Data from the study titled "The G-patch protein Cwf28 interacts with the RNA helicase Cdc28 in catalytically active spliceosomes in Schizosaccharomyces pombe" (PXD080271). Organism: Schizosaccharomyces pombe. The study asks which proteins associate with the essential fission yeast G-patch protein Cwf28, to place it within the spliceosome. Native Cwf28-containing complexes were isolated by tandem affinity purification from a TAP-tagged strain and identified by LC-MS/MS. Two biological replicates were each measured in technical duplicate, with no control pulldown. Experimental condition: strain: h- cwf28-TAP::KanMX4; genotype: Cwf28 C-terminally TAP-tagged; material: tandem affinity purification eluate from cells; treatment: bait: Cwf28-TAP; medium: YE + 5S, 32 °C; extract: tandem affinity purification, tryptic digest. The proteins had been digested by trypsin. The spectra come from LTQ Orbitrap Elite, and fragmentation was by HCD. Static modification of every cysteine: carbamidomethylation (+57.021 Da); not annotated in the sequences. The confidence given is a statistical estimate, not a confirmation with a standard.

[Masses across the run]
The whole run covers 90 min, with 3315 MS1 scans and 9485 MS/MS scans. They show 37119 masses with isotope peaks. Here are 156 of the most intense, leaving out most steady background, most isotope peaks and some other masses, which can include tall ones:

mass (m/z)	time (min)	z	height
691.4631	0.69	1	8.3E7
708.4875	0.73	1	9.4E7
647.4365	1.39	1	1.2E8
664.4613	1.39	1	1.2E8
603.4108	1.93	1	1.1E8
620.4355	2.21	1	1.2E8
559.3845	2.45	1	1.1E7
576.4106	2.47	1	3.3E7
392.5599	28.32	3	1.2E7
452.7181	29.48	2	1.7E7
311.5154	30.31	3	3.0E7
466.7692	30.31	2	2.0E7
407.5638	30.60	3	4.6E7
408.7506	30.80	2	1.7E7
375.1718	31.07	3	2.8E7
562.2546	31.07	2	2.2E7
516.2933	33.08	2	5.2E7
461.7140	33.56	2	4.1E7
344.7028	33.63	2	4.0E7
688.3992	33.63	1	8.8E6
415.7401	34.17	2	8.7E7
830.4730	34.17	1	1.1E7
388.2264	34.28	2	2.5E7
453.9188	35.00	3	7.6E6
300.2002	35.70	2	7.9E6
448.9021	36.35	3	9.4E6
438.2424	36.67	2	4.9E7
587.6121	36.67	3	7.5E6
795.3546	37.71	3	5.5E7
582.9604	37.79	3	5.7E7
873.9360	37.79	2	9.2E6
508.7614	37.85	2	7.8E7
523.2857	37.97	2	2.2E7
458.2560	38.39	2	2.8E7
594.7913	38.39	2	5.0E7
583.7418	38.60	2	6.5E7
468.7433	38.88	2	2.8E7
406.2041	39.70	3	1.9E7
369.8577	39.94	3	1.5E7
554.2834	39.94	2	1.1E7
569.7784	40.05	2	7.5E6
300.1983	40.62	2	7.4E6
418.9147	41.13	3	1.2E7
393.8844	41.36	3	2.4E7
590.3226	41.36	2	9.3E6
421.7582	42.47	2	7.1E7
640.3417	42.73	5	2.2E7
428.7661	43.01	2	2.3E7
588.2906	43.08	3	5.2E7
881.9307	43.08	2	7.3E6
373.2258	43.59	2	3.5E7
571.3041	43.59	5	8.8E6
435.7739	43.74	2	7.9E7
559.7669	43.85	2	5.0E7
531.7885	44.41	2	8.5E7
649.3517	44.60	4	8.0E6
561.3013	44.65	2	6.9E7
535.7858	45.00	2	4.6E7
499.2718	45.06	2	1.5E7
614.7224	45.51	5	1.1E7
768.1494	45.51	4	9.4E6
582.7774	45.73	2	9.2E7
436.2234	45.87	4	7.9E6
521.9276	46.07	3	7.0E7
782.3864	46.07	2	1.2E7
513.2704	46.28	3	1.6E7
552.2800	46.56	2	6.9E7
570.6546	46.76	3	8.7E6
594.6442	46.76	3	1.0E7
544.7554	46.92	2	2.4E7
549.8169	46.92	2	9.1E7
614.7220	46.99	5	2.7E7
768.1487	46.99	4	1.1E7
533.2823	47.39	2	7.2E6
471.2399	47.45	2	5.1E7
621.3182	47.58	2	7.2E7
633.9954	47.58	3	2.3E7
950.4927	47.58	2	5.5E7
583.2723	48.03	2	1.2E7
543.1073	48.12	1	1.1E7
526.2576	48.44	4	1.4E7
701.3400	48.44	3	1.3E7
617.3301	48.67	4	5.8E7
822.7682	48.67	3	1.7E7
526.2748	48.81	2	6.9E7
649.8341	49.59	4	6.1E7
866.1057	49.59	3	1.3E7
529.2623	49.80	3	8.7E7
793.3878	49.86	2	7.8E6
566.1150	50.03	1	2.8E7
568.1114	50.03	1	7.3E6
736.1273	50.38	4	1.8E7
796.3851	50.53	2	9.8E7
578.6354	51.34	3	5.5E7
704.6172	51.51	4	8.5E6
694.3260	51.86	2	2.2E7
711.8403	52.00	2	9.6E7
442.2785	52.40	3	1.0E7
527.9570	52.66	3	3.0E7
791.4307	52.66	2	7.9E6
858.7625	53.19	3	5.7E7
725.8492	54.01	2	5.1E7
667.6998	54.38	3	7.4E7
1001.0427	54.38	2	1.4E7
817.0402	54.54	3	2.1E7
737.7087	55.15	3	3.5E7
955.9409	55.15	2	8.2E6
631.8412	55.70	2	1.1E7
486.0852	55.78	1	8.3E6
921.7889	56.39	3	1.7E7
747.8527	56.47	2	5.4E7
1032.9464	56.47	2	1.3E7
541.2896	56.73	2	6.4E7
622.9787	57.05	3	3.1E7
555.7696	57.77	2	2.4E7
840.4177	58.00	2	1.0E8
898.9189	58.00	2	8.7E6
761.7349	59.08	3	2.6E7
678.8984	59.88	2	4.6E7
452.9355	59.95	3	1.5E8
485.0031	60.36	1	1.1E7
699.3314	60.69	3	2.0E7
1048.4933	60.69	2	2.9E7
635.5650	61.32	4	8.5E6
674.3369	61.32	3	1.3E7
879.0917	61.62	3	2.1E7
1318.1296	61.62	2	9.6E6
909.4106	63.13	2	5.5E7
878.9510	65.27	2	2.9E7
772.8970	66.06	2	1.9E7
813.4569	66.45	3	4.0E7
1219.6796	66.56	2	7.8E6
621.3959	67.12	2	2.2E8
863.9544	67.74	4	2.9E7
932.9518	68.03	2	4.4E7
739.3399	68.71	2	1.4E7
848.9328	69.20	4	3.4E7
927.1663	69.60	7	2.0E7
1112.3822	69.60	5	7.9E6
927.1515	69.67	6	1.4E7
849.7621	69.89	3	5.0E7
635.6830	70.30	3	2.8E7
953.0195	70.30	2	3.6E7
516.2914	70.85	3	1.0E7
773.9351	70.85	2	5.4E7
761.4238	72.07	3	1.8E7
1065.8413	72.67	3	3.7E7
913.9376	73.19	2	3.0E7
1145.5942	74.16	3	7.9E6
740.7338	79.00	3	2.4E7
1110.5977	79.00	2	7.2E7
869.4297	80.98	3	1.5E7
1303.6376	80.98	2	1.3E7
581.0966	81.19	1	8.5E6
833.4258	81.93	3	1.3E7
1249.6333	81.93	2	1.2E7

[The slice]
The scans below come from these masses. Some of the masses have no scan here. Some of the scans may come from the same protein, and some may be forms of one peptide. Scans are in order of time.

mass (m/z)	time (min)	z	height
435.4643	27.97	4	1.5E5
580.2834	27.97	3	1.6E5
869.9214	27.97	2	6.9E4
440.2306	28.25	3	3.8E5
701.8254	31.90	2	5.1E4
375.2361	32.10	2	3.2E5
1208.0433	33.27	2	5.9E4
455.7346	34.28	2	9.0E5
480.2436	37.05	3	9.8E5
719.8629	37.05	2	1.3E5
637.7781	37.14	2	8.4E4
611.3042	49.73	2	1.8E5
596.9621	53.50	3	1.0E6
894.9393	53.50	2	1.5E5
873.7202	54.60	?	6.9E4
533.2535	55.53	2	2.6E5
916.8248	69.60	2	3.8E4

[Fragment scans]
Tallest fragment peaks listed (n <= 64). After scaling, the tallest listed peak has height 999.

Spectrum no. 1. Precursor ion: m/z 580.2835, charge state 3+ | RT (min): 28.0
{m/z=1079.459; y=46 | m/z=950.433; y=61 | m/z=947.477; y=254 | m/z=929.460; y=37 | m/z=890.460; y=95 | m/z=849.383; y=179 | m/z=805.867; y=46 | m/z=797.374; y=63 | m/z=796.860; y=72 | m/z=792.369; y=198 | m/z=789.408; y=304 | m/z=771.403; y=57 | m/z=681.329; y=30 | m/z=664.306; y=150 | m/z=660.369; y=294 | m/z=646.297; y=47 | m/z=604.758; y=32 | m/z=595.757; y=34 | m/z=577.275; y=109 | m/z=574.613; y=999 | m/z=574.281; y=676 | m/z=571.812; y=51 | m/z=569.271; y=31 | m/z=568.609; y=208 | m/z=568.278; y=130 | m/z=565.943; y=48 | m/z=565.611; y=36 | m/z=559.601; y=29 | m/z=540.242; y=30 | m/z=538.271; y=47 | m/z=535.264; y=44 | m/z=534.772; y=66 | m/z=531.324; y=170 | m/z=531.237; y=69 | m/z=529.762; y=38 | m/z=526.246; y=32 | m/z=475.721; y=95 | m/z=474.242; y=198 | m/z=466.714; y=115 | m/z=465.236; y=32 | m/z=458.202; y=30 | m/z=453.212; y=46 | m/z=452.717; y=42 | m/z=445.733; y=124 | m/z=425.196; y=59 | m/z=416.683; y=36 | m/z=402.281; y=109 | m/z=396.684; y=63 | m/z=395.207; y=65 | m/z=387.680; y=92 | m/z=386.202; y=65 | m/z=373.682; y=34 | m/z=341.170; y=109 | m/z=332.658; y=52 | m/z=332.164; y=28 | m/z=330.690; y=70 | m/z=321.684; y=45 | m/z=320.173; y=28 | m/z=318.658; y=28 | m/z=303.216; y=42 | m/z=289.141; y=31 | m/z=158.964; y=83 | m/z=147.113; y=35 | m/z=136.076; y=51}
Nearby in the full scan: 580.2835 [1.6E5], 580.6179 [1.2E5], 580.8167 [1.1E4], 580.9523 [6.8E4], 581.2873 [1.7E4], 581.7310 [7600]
Hits:
1. YRQESQGTEEEVRK (0.98)
Protein: Pre-mRNA-splicing factor cwf15 (cwf15, P78794)
Peak identities: 574.613 [p-NH3+++]; 574.281 [p-H2O+++]; 789.408 [y6]; 660.369 [y5]; 947.477 [y8]; 474.242 [y8++]; 792.369 [b6]; 849.383 [b7]; 531.324 [y4]; 664.306 [b5]; 445.733 [y7++]; 466.714 [b8-H2O++]; 577.275 [b4]; 402.281 [y3]; 890.460 [y7]; 475.721 [b8++]; 387.680 [b6-H2O++]; 796.860 [b13++]; 330.690 [y5++]; 531.237 [b9-H2O++]; 386.202 [y6-H2O++]; 395.207 [y6++]; 396.684 [b6++]; 950.433 [b8]; 425.196 [b7++]; 771.403 [y6-H2O]; 332.658 [b5++]; 136.076 [imm(Y)]; 538.271 [y9++]; 1079.459 [b9]; 321.684 [y5-H2O++]; 303.216 [y2]; 529.762 [y9-NH3++]; 929.460 [y8-H2O]; 416.683 [b7-NH3++]; 147.113 [y1]; 595.757 [b10-H2O++]; 465.236 [y8-H2O++]; 604.758 [b10++]; 289.141 [b4++]; 540.242 [b9++]; 320.173 [b2]

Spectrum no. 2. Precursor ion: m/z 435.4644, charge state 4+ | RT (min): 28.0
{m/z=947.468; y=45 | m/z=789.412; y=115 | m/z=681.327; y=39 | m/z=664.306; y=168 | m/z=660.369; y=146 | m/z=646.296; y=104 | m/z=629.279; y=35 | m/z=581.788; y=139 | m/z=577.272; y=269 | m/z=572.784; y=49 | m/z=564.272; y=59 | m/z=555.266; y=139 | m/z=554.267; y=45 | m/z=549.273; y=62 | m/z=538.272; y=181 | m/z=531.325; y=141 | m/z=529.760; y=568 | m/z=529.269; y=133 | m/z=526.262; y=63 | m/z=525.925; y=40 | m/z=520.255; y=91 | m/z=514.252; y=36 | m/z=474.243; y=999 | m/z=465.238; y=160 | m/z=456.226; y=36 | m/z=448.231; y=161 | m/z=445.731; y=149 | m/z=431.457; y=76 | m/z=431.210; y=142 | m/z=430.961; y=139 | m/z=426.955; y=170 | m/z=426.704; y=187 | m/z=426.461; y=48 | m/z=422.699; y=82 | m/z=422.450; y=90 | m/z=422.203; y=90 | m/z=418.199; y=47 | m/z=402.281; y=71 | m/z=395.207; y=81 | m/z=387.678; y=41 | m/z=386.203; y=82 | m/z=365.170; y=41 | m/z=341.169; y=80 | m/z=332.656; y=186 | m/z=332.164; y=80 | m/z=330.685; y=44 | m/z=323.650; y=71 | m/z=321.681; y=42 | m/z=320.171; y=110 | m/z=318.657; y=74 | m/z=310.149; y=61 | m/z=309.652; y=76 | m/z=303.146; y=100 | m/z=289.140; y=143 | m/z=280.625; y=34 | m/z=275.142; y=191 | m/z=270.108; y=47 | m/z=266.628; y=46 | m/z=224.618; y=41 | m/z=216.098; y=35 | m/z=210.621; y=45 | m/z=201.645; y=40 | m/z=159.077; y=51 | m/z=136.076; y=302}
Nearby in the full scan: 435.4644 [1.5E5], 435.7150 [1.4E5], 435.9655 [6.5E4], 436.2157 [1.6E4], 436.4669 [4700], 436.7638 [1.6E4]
Same neutral mass as scan 1, in a different charge state and at about the same time. Recurring here: that scan's y5, y5++, y6, y6++, y7++, y8, y8++ and y9++.
Hits:
1. YRQESQGTEEEVRK (0.99)
Protein: Pre-mRNA-splicing factor cwf15 (cwf15, P78794)
Peak identities: 474.243 [y8++]; 529.760 [y9-NH3++]; 136.076 [imm(Y)]; 577.272 [b4]; 332.656 [b5++]; 538.272 [y9++]; 664.306 [b5]; 448.231 [b3]; 465.238 [y8-H2O++]; 445.731 [y7++]; 660.369 [y5]; 289.140 [b4++]; 431.210 [y11+++]; 531.325 [y4]; 430.961 [p-H2O++++]; 581.788 [y10++]; 529.269 [y9-H2O++]; 789.412 [y6]; 320.171 [b2]; 646.296 [b5-H2O]; 303.146 [b2-NH3]; 386.203 [y6-H2O++]; 395.207 [y6++]; 402.281 [y3]; 323.650 [b5-H2O++]; 526.262 [y13+++ 13C]; 159.077 [int. GT]; 572.784 [y10-H2O++]; 947.468 [y8]; 330.685 [y5++]; 321.681 [y5-H2O++]; 387.678 [b6-H2O++]; 224.618 [b3++]; 525.925 [y13+++]; 201.645 [y3++]; 216.098 [int. SQ]; 280.625 [b4-NH3++]

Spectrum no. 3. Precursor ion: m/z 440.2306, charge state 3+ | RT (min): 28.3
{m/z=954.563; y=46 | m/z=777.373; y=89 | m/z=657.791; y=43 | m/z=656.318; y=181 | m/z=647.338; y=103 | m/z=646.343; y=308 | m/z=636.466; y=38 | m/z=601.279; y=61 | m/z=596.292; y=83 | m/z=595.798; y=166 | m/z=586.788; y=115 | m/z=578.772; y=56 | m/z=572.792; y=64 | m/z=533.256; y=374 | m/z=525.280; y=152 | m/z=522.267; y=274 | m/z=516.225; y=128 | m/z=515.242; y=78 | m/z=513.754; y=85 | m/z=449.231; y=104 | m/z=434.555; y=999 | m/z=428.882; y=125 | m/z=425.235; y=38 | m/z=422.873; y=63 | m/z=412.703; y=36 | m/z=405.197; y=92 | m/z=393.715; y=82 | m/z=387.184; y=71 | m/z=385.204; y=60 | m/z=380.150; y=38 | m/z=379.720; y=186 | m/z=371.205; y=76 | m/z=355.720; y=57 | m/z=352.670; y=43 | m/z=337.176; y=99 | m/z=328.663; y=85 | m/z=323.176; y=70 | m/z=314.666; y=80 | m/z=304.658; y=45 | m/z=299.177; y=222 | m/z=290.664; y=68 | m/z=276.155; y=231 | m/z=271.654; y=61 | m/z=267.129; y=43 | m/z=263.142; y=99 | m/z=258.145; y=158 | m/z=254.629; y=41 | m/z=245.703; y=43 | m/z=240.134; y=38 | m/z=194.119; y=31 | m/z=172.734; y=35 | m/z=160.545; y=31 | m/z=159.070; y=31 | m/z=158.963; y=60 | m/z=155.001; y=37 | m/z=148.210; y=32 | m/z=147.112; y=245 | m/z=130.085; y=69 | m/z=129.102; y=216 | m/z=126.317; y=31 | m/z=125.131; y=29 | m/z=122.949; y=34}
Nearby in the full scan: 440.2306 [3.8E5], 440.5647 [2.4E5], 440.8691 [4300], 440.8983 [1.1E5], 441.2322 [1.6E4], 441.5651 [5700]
Hits:
1. KREQMLQEEK (0.99)
Protein: Pre-mRNA-splicing factor cwf15 (cwf15, P78794)
Peak identities: 434.555 [p-NH3+++]; 533.256 [y4]; 646.343 [y5]; 522.267 [b8++]; 147.112 [y1]; 276.155 [y2]; 129.102 [y1-H2O]; 656.318 [b5-NH3]; 595.798 [y9++]; 258.145 [y2-H2O]; 525.280 [b4-NH3]; 516.225 [y4-NH3]; 586.788 [b9++]; 449.231 [b7-NH3++]; 263.142 [b4-NH3++]; 337.176 [b5++]; 405.197 [y3]; 777.373 [y6]; 328.663 [b5-NH3++]; 513.754 [b8-NH3++]; 393.715 [b6++]; 314.666 [y5-H2O++]; 515.242 [y4-H2O]; 387.184 [y3-H2O]; 130.085 [y1-NH3]; 271.654 [b4++]; 385.204 [b6-NH3++]; 267.129 [y4++]

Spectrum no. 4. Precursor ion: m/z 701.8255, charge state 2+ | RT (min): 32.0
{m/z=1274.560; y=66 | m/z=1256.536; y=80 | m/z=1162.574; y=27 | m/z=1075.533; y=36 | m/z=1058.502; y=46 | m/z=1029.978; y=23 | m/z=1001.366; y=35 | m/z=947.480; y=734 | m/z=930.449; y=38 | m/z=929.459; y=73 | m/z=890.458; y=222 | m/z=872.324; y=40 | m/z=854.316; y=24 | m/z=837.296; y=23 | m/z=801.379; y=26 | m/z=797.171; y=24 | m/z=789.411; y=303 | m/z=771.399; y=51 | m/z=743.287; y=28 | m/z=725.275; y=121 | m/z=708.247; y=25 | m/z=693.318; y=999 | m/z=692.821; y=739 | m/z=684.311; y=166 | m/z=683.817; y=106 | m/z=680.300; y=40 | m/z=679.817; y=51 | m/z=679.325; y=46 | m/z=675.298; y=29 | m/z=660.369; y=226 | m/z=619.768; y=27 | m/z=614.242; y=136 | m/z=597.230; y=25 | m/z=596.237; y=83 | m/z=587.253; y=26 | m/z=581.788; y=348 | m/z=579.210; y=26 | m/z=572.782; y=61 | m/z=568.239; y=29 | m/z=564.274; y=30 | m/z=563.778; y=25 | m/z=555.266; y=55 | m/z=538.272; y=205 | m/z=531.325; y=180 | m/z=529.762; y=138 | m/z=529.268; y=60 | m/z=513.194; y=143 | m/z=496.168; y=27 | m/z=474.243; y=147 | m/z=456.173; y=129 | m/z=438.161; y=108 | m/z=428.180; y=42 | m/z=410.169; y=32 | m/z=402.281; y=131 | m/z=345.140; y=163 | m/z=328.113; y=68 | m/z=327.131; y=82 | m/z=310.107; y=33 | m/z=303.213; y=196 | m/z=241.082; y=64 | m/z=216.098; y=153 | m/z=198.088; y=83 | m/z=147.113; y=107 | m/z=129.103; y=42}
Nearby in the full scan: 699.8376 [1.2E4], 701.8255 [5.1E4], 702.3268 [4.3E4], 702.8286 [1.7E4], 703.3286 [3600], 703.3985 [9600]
Against scan 2, this peptide measures about 336.19 Da lighter. Shared peaks include that scan's y3, y4, y5, y6, y8, y8++, y9++ and y10++. Shifted by that mass: that scan's b4 to 241.082 (b2 here), b5 to 328.113 (b3 here).
Hits:
1. (-17.03)-QESQGTEEEVRK (0.99)
Protein: Pre-mRNA-splicing factor cwf15 (cwf15, P78794)
Peak identities: 693.318 [p-NH3++]; 692.821 [p-H2O++]; 947.480 [y8]; 581.788 [y10++]; 789.411 [y6]; 660.369 [y5]; 890.458 [y7]; 538.272 [y9++]; 303.213 [y2]; 531.325 [y4]; 345.140 [int. ESQ]; 216.098 [int. SQ]; 474.243 [y8++]; 513.194 [b5]; 529.762 [y9-NH3++]; 614.242 [b6]; 402.281 [y3]; 456.173 [b4]; 725.275 [b7-H2O]; 438.161 [b4-H2O]; 147.113 [y1]; 596.237 [b6-H2O]; 198.088 [int. SQ-H2O]; 327.131 [int. ESQ-H2O]; 1256.536 [b11]; 328.113 [b3]; 241.082 [b2]; 572.782 [y10-H2O++]; 529.268 [y9-H2O++]; 771.399 [y6-H2O]; 1058.502 [y9-NH3]; 428.180 [a4]; 129.103 [y1-H2O]; 872.324 [b8]; 930.449 [y8-NH3]; 1075.533 [y9]; 1001.366 [b9]; 310.107 [b3-H2O]; 743.287 [b7]; 496.168 [b5-NH3]; 1162.574 [y10]; 619.768 [b11-H2O++]; 854.316 [b8-H2O]

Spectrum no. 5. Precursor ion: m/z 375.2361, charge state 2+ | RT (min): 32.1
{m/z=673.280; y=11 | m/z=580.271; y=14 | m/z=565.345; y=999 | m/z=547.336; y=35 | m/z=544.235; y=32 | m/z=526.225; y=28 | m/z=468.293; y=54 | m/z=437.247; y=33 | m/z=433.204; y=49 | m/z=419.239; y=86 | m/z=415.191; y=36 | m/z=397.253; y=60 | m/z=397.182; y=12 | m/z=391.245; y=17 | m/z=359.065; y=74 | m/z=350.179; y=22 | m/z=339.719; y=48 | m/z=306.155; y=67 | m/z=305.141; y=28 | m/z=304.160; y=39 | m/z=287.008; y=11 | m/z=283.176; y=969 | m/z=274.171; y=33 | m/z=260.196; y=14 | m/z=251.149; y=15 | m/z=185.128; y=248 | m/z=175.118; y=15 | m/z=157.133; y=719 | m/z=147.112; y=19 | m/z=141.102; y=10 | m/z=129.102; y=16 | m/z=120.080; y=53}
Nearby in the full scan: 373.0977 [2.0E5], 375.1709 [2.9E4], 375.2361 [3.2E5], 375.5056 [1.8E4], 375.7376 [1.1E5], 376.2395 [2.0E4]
Hits:
1. ALPAHLK (0.98)
Protein: Pre-mRNA-splicing factor cwf15 (cwf15, P78794)
Peak identities: 565.345 [y5]; 283.176 [y5++]; 157.133 [a2]; 185.128 [b2]; 419.239 [int. LPAH]; 306.155 [int. PAH]; 397.253 [y3]; 468.293 [y4]; 339.719 [y6++]; 147.112 [y1]; 129.102 [y1-H2O]; 251.149 [int. HL]; 260.196 [y2]
Apparently also in the isolation window: EREEFEER, charge 3, m/z 375.17; its peaks: 175.118 [y1]; 304.160 [y2]; 415.191 [b3]; 433.204 [y3]; 544.235 [b4]; 580.271 [y4]

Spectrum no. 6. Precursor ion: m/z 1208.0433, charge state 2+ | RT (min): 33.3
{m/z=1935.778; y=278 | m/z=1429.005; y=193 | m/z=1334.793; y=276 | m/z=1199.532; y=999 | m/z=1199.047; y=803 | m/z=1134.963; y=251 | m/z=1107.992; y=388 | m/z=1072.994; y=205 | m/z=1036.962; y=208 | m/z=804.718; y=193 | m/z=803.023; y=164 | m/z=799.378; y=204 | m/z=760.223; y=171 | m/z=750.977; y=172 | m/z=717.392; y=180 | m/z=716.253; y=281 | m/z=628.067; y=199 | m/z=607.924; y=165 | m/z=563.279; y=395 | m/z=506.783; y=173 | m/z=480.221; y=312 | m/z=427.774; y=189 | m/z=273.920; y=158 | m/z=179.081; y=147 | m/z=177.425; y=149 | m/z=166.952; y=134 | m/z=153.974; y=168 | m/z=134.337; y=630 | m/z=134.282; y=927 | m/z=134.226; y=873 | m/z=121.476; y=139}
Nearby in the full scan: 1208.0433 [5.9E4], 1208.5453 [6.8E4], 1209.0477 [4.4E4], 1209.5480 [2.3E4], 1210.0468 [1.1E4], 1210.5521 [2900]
Hits:
1. AEAAHFATQEHGASSEEVSQNSK (0.60)
2. another sequence or form (0.40)
Protein: Pre-mRNA-splicing factor cwf15 (cwf15, P78794), if the peptide is right
Peak identities: 1199.532 [p-NH3++]; 1199.047 [p-H2O++]; 563.279 [y5]; 1107.992 [y21++]; 480.221 [b5]; 1036.962 [y19++]; 799.378 [b8]

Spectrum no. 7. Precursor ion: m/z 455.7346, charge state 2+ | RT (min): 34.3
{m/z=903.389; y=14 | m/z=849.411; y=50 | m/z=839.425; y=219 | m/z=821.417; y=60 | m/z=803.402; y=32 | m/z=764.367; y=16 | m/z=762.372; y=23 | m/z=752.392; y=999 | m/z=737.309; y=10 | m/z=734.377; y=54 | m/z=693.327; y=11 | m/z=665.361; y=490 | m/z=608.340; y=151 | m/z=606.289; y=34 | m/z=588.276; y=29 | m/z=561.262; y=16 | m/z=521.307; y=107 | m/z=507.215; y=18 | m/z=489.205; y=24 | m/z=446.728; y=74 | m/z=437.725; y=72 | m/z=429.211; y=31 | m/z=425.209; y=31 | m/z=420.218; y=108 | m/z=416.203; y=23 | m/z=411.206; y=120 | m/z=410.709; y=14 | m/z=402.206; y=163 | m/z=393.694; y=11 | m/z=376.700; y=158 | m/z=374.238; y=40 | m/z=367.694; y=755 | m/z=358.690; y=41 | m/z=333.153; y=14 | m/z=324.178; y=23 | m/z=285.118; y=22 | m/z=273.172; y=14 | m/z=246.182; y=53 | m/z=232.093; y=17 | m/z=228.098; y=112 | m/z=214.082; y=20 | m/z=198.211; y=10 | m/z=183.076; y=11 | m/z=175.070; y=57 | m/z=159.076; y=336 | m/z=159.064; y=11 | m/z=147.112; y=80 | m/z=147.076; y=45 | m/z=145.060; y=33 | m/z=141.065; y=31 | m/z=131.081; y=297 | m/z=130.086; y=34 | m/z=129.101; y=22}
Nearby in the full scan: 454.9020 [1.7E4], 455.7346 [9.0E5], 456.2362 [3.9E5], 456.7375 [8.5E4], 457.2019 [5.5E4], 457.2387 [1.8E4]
Hits:
1. ASSGSFQVK (0.99)
Protein: Pre-mRNA-splicing factor cwf15 (cwf15, P78794)
Peak identities: 752.392 [y7]; 367.694 [y7-H2O++]; 665.361 [y6]; 159.076 [b2]; 131.081 [a2]; 839.425 [y8]; 376.700 [y7++]; 608.340 [y5]; 411.206 [y8-H2O++]; 228.098 [b3-H2O]; 420.218 [y8++]; 521.307 [y4]; 147.112 [y1]; 446.728 [p-H2O++]; 821.417 [y8-H2O]; 175.070 [int. SS]; 734.377 [y7-H2O]; 246.182 [y2]; 147.076 [int. SS-CO]; 374.238 [y3]; 130.086 [y1-NH3]; 145.060 [int. SG]; 141.065 [b2-H2O]; 324.178 [y6-H2O++]; 285.118 [b4-H2O]; 129.101 [y1-H2O]; 214.082 [int. SSG-H2O]; 232.093 [int. SSG]

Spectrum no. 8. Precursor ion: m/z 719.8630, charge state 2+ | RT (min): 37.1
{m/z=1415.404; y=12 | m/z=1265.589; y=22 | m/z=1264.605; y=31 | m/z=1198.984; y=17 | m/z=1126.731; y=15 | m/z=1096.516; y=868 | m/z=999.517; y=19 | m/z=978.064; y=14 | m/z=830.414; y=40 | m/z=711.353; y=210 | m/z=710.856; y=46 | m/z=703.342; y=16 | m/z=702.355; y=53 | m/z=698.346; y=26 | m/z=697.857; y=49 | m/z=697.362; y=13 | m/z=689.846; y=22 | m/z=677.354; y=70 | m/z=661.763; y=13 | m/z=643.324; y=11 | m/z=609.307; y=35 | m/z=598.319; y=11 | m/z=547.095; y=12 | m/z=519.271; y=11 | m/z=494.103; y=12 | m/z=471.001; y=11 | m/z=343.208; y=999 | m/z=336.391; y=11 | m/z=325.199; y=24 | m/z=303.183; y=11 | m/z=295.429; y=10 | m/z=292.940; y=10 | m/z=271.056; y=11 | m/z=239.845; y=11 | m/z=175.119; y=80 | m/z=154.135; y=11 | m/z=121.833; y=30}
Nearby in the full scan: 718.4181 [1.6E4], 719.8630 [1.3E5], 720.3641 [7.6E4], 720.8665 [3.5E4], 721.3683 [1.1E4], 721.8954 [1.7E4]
Hits:
1. (+42.01)-TTAHRPQFDPAR (0.90)
Protein: Pre-mRNA-splicing factor cwf15 (cwf15, P78794)
Peak identities: 343.208 [y3]; 1096.516 [b9]; 711.353 [p-NH3++]; 175.119 [y1]; 710.856 [p-H2O++]; 830.414 [y7]; 609.307 [b5]; 1264.605 [b11]; 325.199 [y3-H2O]

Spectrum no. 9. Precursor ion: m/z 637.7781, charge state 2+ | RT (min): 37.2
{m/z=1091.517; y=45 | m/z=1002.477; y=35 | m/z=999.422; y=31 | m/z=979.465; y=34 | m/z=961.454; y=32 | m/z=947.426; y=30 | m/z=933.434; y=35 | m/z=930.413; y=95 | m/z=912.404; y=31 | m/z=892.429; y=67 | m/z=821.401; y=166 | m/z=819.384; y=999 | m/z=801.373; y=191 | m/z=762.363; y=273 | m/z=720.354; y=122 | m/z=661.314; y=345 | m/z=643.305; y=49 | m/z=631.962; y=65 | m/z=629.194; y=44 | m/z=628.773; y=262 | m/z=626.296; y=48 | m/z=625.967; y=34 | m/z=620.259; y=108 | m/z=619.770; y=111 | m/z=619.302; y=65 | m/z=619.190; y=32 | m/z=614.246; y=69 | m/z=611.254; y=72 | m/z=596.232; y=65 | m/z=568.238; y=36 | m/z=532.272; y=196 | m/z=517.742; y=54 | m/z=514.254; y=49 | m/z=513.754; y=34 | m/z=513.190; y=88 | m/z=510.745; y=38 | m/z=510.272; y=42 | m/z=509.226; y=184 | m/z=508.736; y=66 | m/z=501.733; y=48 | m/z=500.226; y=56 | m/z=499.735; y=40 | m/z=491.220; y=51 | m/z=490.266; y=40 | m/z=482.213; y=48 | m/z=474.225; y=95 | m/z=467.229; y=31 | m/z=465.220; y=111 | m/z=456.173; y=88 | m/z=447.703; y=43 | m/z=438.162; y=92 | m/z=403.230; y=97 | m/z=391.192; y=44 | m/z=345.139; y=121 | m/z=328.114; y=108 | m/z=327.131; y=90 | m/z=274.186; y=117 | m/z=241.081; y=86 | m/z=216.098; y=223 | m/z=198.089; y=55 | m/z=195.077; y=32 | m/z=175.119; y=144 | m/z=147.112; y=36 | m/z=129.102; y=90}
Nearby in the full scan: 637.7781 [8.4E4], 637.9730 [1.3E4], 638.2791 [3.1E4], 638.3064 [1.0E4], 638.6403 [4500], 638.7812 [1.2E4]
Against scan 4, the neutral mass is about 128.09 Da lighter. Shared peaks include that scan's b2, b3, b4, b5 and b6. Moved by the same mass: scan 4's y2 to 175.119 (y1 here), y3 to 274.186 (y2 here), y4 to 403.230 (y3 here), y5 to 532.272 (y4 here), y6 to 661.314 (y5 here).
Hits:
1. (-17.03)-QESQGTEEEVR (0.99)
Protein: Pre-mRNA-splicing factor cwf15 (cwf15, P78794)
Peak identities: 819.384 [y7]; 661.314 [y5]; 762.363 [y6]; 628.773 [p-H2O++]; 216.098 [int. SQ]; 532.272 [y4]; 801.373 [y7-H2O]; 509.226 [y9-NH3++]; 175.119 [y1]; 345.139 [int. ESQ]; 274.186 [y2]; 465.220 [y8-H2O++]; 328.114 [b3]; 403.230 [y3]; 930.413 [y8-NH3]; 474.225 [y8++]; 438.162 [b4-H2O]; 327.131 [int. ESQ-H2O]; 513.190 [b5]; 456.173 [b4]; 241.081 [b2]; 614.246 [b6]; 508.736 [y9-H2O++]; 596.232 [b6-H2O]; 198.089 [int. SQ-H2O]; 517.742 [y9++]; 643.305 [y5-H2O]

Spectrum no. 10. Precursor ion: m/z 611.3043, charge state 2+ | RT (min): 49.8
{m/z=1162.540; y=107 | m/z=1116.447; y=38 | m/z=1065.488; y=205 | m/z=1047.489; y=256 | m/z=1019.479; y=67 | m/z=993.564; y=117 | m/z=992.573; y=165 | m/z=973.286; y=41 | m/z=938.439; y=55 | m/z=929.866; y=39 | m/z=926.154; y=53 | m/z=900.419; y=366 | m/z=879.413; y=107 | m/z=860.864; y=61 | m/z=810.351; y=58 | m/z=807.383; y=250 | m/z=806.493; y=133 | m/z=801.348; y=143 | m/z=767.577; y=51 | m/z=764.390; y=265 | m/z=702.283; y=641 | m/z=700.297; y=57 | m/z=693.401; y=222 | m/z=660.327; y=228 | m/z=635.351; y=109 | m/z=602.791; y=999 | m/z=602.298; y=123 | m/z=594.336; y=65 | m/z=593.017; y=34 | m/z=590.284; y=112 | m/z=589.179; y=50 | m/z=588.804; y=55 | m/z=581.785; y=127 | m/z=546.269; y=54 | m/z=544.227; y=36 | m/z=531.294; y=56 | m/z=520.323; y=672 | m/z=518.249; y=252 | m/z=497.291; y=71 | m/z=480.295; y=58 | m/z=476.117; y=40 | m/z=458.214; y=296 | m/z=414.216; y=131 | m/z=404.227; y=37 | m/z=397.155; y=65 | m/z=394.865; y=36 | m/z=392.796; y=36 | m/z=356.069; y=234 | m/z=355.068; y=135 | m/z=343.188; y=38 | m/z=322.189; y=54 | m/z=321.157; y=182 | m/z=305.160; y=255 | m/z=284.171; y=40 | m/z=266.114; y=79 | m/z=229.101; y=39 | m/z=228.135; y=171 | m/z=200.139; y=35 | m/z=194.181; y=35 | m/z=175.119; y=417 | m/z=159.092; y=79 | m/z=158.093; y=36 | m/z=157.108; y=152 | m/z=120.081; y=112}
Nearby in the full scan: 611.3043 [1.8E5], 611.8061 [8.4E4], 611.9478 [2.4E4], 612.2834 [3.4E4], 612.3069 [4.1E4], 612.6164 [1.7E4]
Hits:
1. RWDEDVVFR (0.99)
Protein: Pre-mRNA-splicing factor cwf15 (cwf15, P78794)
Peak identities: 602.791 [p-NH3++]; 520.323 [y4]; 702.283 [b5]; 175.119 [y1]; 900.419 [b7]; 458.214 [b3]; 764.390 [y6]; 1047.489 [b8]; 305.160 [y2-NH3]; 1065.488 [y8]; 157.108 [y1-H2O]; 801.348 [b6]; 602.298 [p-H2O++]; 120.081 [imm(F)]; 635.351 [y5]; 879.413 [y7]; 159.092 [imm(W)]; 322.189 [y2]; 343.188 [b2]; 404.227 [y3-NH3]; 158.093 [y1-NH3]
Apparently also in the isolation window: INWIVNPVHK, charge 2, m/z 610.35; its peaks: 228.135 [b2]; 284.171 [y2]; 480.295 [y4]; 594.336 [y5]; 693.401 [y6]; 806.493 [y7]

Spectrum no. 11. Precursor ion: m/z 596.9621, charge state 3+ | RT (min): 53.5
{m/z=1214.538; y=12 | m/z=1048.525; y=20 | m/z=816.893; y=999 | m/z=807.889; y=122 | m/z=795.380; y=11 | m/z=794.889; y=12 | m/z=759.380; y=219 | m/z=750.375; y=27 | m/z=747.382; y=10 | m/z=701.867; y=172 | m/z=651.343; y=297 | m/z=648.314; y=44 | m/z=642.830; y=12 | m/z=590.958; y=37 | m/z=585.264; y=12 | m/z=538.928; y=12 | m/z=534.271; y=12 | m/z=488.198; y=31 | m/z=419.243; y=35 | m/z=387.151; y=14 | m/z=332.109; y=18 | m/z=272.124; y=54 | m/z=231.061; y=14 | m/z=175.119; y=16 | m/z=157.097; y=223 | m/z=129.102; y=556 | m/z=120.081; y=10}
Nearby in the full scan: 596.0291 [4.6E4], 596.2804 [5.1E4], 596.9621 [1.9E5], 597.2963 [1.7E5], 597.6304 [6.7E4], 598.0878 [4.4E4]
Hits:
1. GVDDTPRPGFVNDMLR (0.99)
Protein: Pre-mRNA-splicing factor cwf15 (cwf15, P78794)
Peak identities: 816.893 [y14++]; 129.102 [a2]; 651.343 [y11++]; 157.097 [b2]; 759.380 [y13++]; 701.867 [y12++]; 807.889 [b15++]; 272.124 [b3]; 648.314 [y5]; 590.958 [p-H2O+++]; 419.243 [y3]; 488.198 [b5]; 750.375 [y13-H2O++]; 1048.525 [y9]; 332.109 [int. DDT]; 175.119 [y1]; 387.151 [b4]; 231.061 [int. DD]; 642.830 [y11-NH3++]; 534.271 [y4]; 120.081 [imm(F)]; 747.382 [y6]

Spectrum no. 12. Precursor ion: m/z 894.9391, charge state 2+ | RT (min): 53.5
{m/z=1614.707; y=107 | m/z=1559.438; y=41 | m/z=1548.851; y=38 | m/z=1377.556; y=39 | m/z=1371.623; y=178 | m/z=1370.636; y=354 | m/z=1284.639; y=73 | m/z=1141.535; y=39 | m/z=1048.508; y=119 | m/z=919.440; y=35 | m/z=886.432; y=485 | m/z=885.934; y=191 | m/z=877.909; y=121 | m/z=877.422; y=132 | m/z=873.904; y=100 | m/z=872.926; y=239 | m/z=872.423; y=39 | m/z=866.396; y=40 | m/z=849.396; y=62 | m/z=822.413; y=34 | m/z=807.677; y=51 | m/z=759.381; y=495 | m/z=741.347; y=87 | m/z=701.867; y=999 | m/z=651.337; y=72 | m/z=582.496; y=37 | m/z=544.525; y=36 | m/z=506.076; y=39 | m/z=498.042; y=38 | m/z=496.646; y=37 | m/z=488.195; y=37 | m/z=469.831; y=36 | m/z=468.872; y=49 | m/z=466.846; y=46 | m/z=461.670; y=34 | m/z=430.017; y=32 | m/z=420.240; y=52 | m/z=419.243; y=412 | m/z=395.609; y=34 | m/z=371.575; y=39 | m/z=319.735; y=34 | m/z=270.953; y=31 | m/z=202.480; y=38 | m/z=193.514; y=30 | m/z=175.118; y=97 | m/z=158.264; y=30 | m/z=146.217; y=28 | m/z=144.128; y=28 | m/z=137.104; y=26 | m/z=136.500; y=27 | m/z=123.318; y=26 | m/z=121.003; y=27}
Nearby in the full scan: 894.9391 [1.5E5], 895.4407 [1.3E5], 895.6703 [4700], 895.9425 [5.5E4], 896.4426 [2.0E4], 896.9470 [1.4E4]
Same neutral mass as scan 11, at another charge and at about the same time. The peaks in common include that scan's b5, y1, y3, y9, y11++, y12++ and y13++.
Hits:
1. GVDDTPRPGFVNDMLR (0.90)
Protein: Pre-mRNA-splicing factor cwf15 (cwf15, P78794)
Peak identities: 701.867 [y12++]; 759.381 [y13++]; 886.432 [p-NH3++]; 419.243 [y3]; 1370.636 [b13]; 885.934 [p-H2O++]; 877.422 [b9-H2O]; 1048.508 [y9]; 175.118 [y1]; 741.347 [b7]; 1284.639 [y11-NH3]; 651.337 [y11++]; 1141.535 [b11]; 488.195 [b5]

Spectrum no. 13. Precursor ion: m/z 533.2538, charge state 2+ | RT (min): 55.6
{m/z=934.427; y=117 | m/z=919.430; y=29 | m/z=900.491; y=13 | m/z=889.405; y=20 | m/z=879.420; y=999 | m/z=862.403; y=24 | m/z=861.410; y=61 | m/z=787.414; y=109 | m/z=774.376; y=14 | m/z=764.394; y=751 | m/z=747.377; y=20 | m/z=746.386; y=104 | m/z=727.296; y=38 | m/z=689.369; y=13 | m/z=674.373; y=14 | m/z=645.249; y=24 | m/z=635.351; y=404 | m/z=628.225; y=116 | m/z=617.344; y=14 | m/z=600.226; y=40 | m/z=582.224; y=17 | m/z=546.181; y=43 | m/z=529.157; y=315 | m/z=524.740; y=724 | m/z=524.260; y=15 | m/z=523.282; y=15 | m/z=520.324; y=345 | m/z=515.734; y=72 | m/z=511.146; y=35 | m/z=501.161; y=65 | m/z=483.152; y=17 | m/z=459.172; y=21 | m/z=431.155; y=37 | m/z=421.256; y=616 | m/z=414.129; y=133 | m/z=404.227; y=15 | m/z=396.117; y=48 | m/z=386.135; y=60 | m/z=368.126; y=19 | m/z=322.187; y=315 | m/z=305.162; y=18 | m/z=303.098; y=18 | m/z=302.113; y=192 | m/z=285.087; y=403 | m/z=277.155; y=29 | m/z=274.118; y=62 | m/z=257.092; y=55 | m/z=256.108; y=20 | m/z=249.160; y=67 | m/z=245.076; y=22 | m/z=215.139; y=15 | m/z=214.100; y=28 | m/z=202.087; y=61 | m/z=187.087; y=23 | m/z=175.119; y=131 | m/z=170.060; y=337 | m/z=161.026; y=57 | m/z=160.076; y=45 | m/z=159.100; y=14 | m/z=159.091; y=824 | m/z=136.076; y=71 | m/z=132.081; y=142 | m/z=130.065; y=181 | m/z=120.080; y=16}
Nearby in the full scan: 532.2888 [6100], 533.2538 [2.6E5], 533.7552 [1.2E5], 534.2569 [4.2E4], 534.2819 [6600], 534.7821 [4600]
Compared with scan 10, the neutral mass is about 156.10 Da lighter. Recurring here: scan 10's y1, y2, y4, y5, y6 and y7. Shifted by that mass: scan 10's b3 to 302.113 (b2 here), b5 to 546.181 (b4 here), b6 to 645.249 (b5 here).
Hits:
1. WDEDVVFR (0.99)
Protein: Pre-mRNA-splicing factor cwf15 (cwf15, P78794)
Peak identities: 879.420 [y7]; 159.091 [imm(W)]; 764.394 [y6]; 524.740 [p-NH3++]; 421.256 [y3]; 635.351 [y5]; 520.324 [y4]; 322.187 [y2]; 302.113 [b2]; 175.119 [y1]; 746.386 [y6-H2O]; 274.118 [a2]; 861.410 [y7-H2O]; 546.181 [b4]; 431.155 [b3]; 645.249 [b5]; 245.076 [int. DE]; 459.172 [int. DEDV]; 305.162 [y2-NH3]; 120.080 [imm(F)]; 404.227 [y3-NH3]; 617.344 [y5-H2O]

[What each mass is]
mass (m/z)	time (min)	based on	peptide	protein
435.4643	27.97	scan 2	YRQESQGTEEEVRK	cwf15
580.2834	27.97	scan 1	YRQESQGTEEEVRK	cwf15
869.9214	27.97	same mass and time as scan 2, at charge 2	YRQESQGTEEEVRK	cwf15
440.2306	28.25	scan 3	KREQMLQEEK	cwf15
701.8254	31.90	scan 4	(-17.03)-QESQGTEEEVRK	cwf15
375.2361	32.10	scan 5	ALPAHLK	cwf15
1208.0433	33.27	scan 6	AEAAHFATQEHGASSEEVSQNSK (uncertain)	cwf15, if the peptide is right
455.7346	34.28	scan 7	ASSGSFQVK	cwf15
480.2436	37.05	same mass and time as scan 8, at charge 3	(+42.01)-TTAHRPQFDPAR	cwf15
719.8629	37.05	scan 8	(+42.01)-TTAHRPQFDPAR	cwf15
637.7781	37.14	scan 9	(-17.03)-QESQGTEEEVR	cwf15
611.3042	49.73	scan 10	RWDEDVVFR	cwf15
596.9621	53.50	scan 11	GVDDTPRPGFVNDMLR	cwf15
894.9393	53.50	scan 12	GVDDTPRPGFVNDMLR	cwf15
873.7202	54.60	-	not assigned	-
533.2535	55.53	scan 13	WDEDVVFR	cwf15
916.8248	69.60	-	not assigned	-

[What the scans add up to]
- Scans 1, 2, 3, 4, 5, 7, 8, 9, 10, 11, 12 and 13: 10 peptides of Pre-mRNA-splicing factor cwf15 (cwf15, P78794). These scans cover residues 2-13, 28-34, 37-50, 182-191, 214-222, 224-232 and 237-252 of its 265 residues. Scan 6 may belong here too.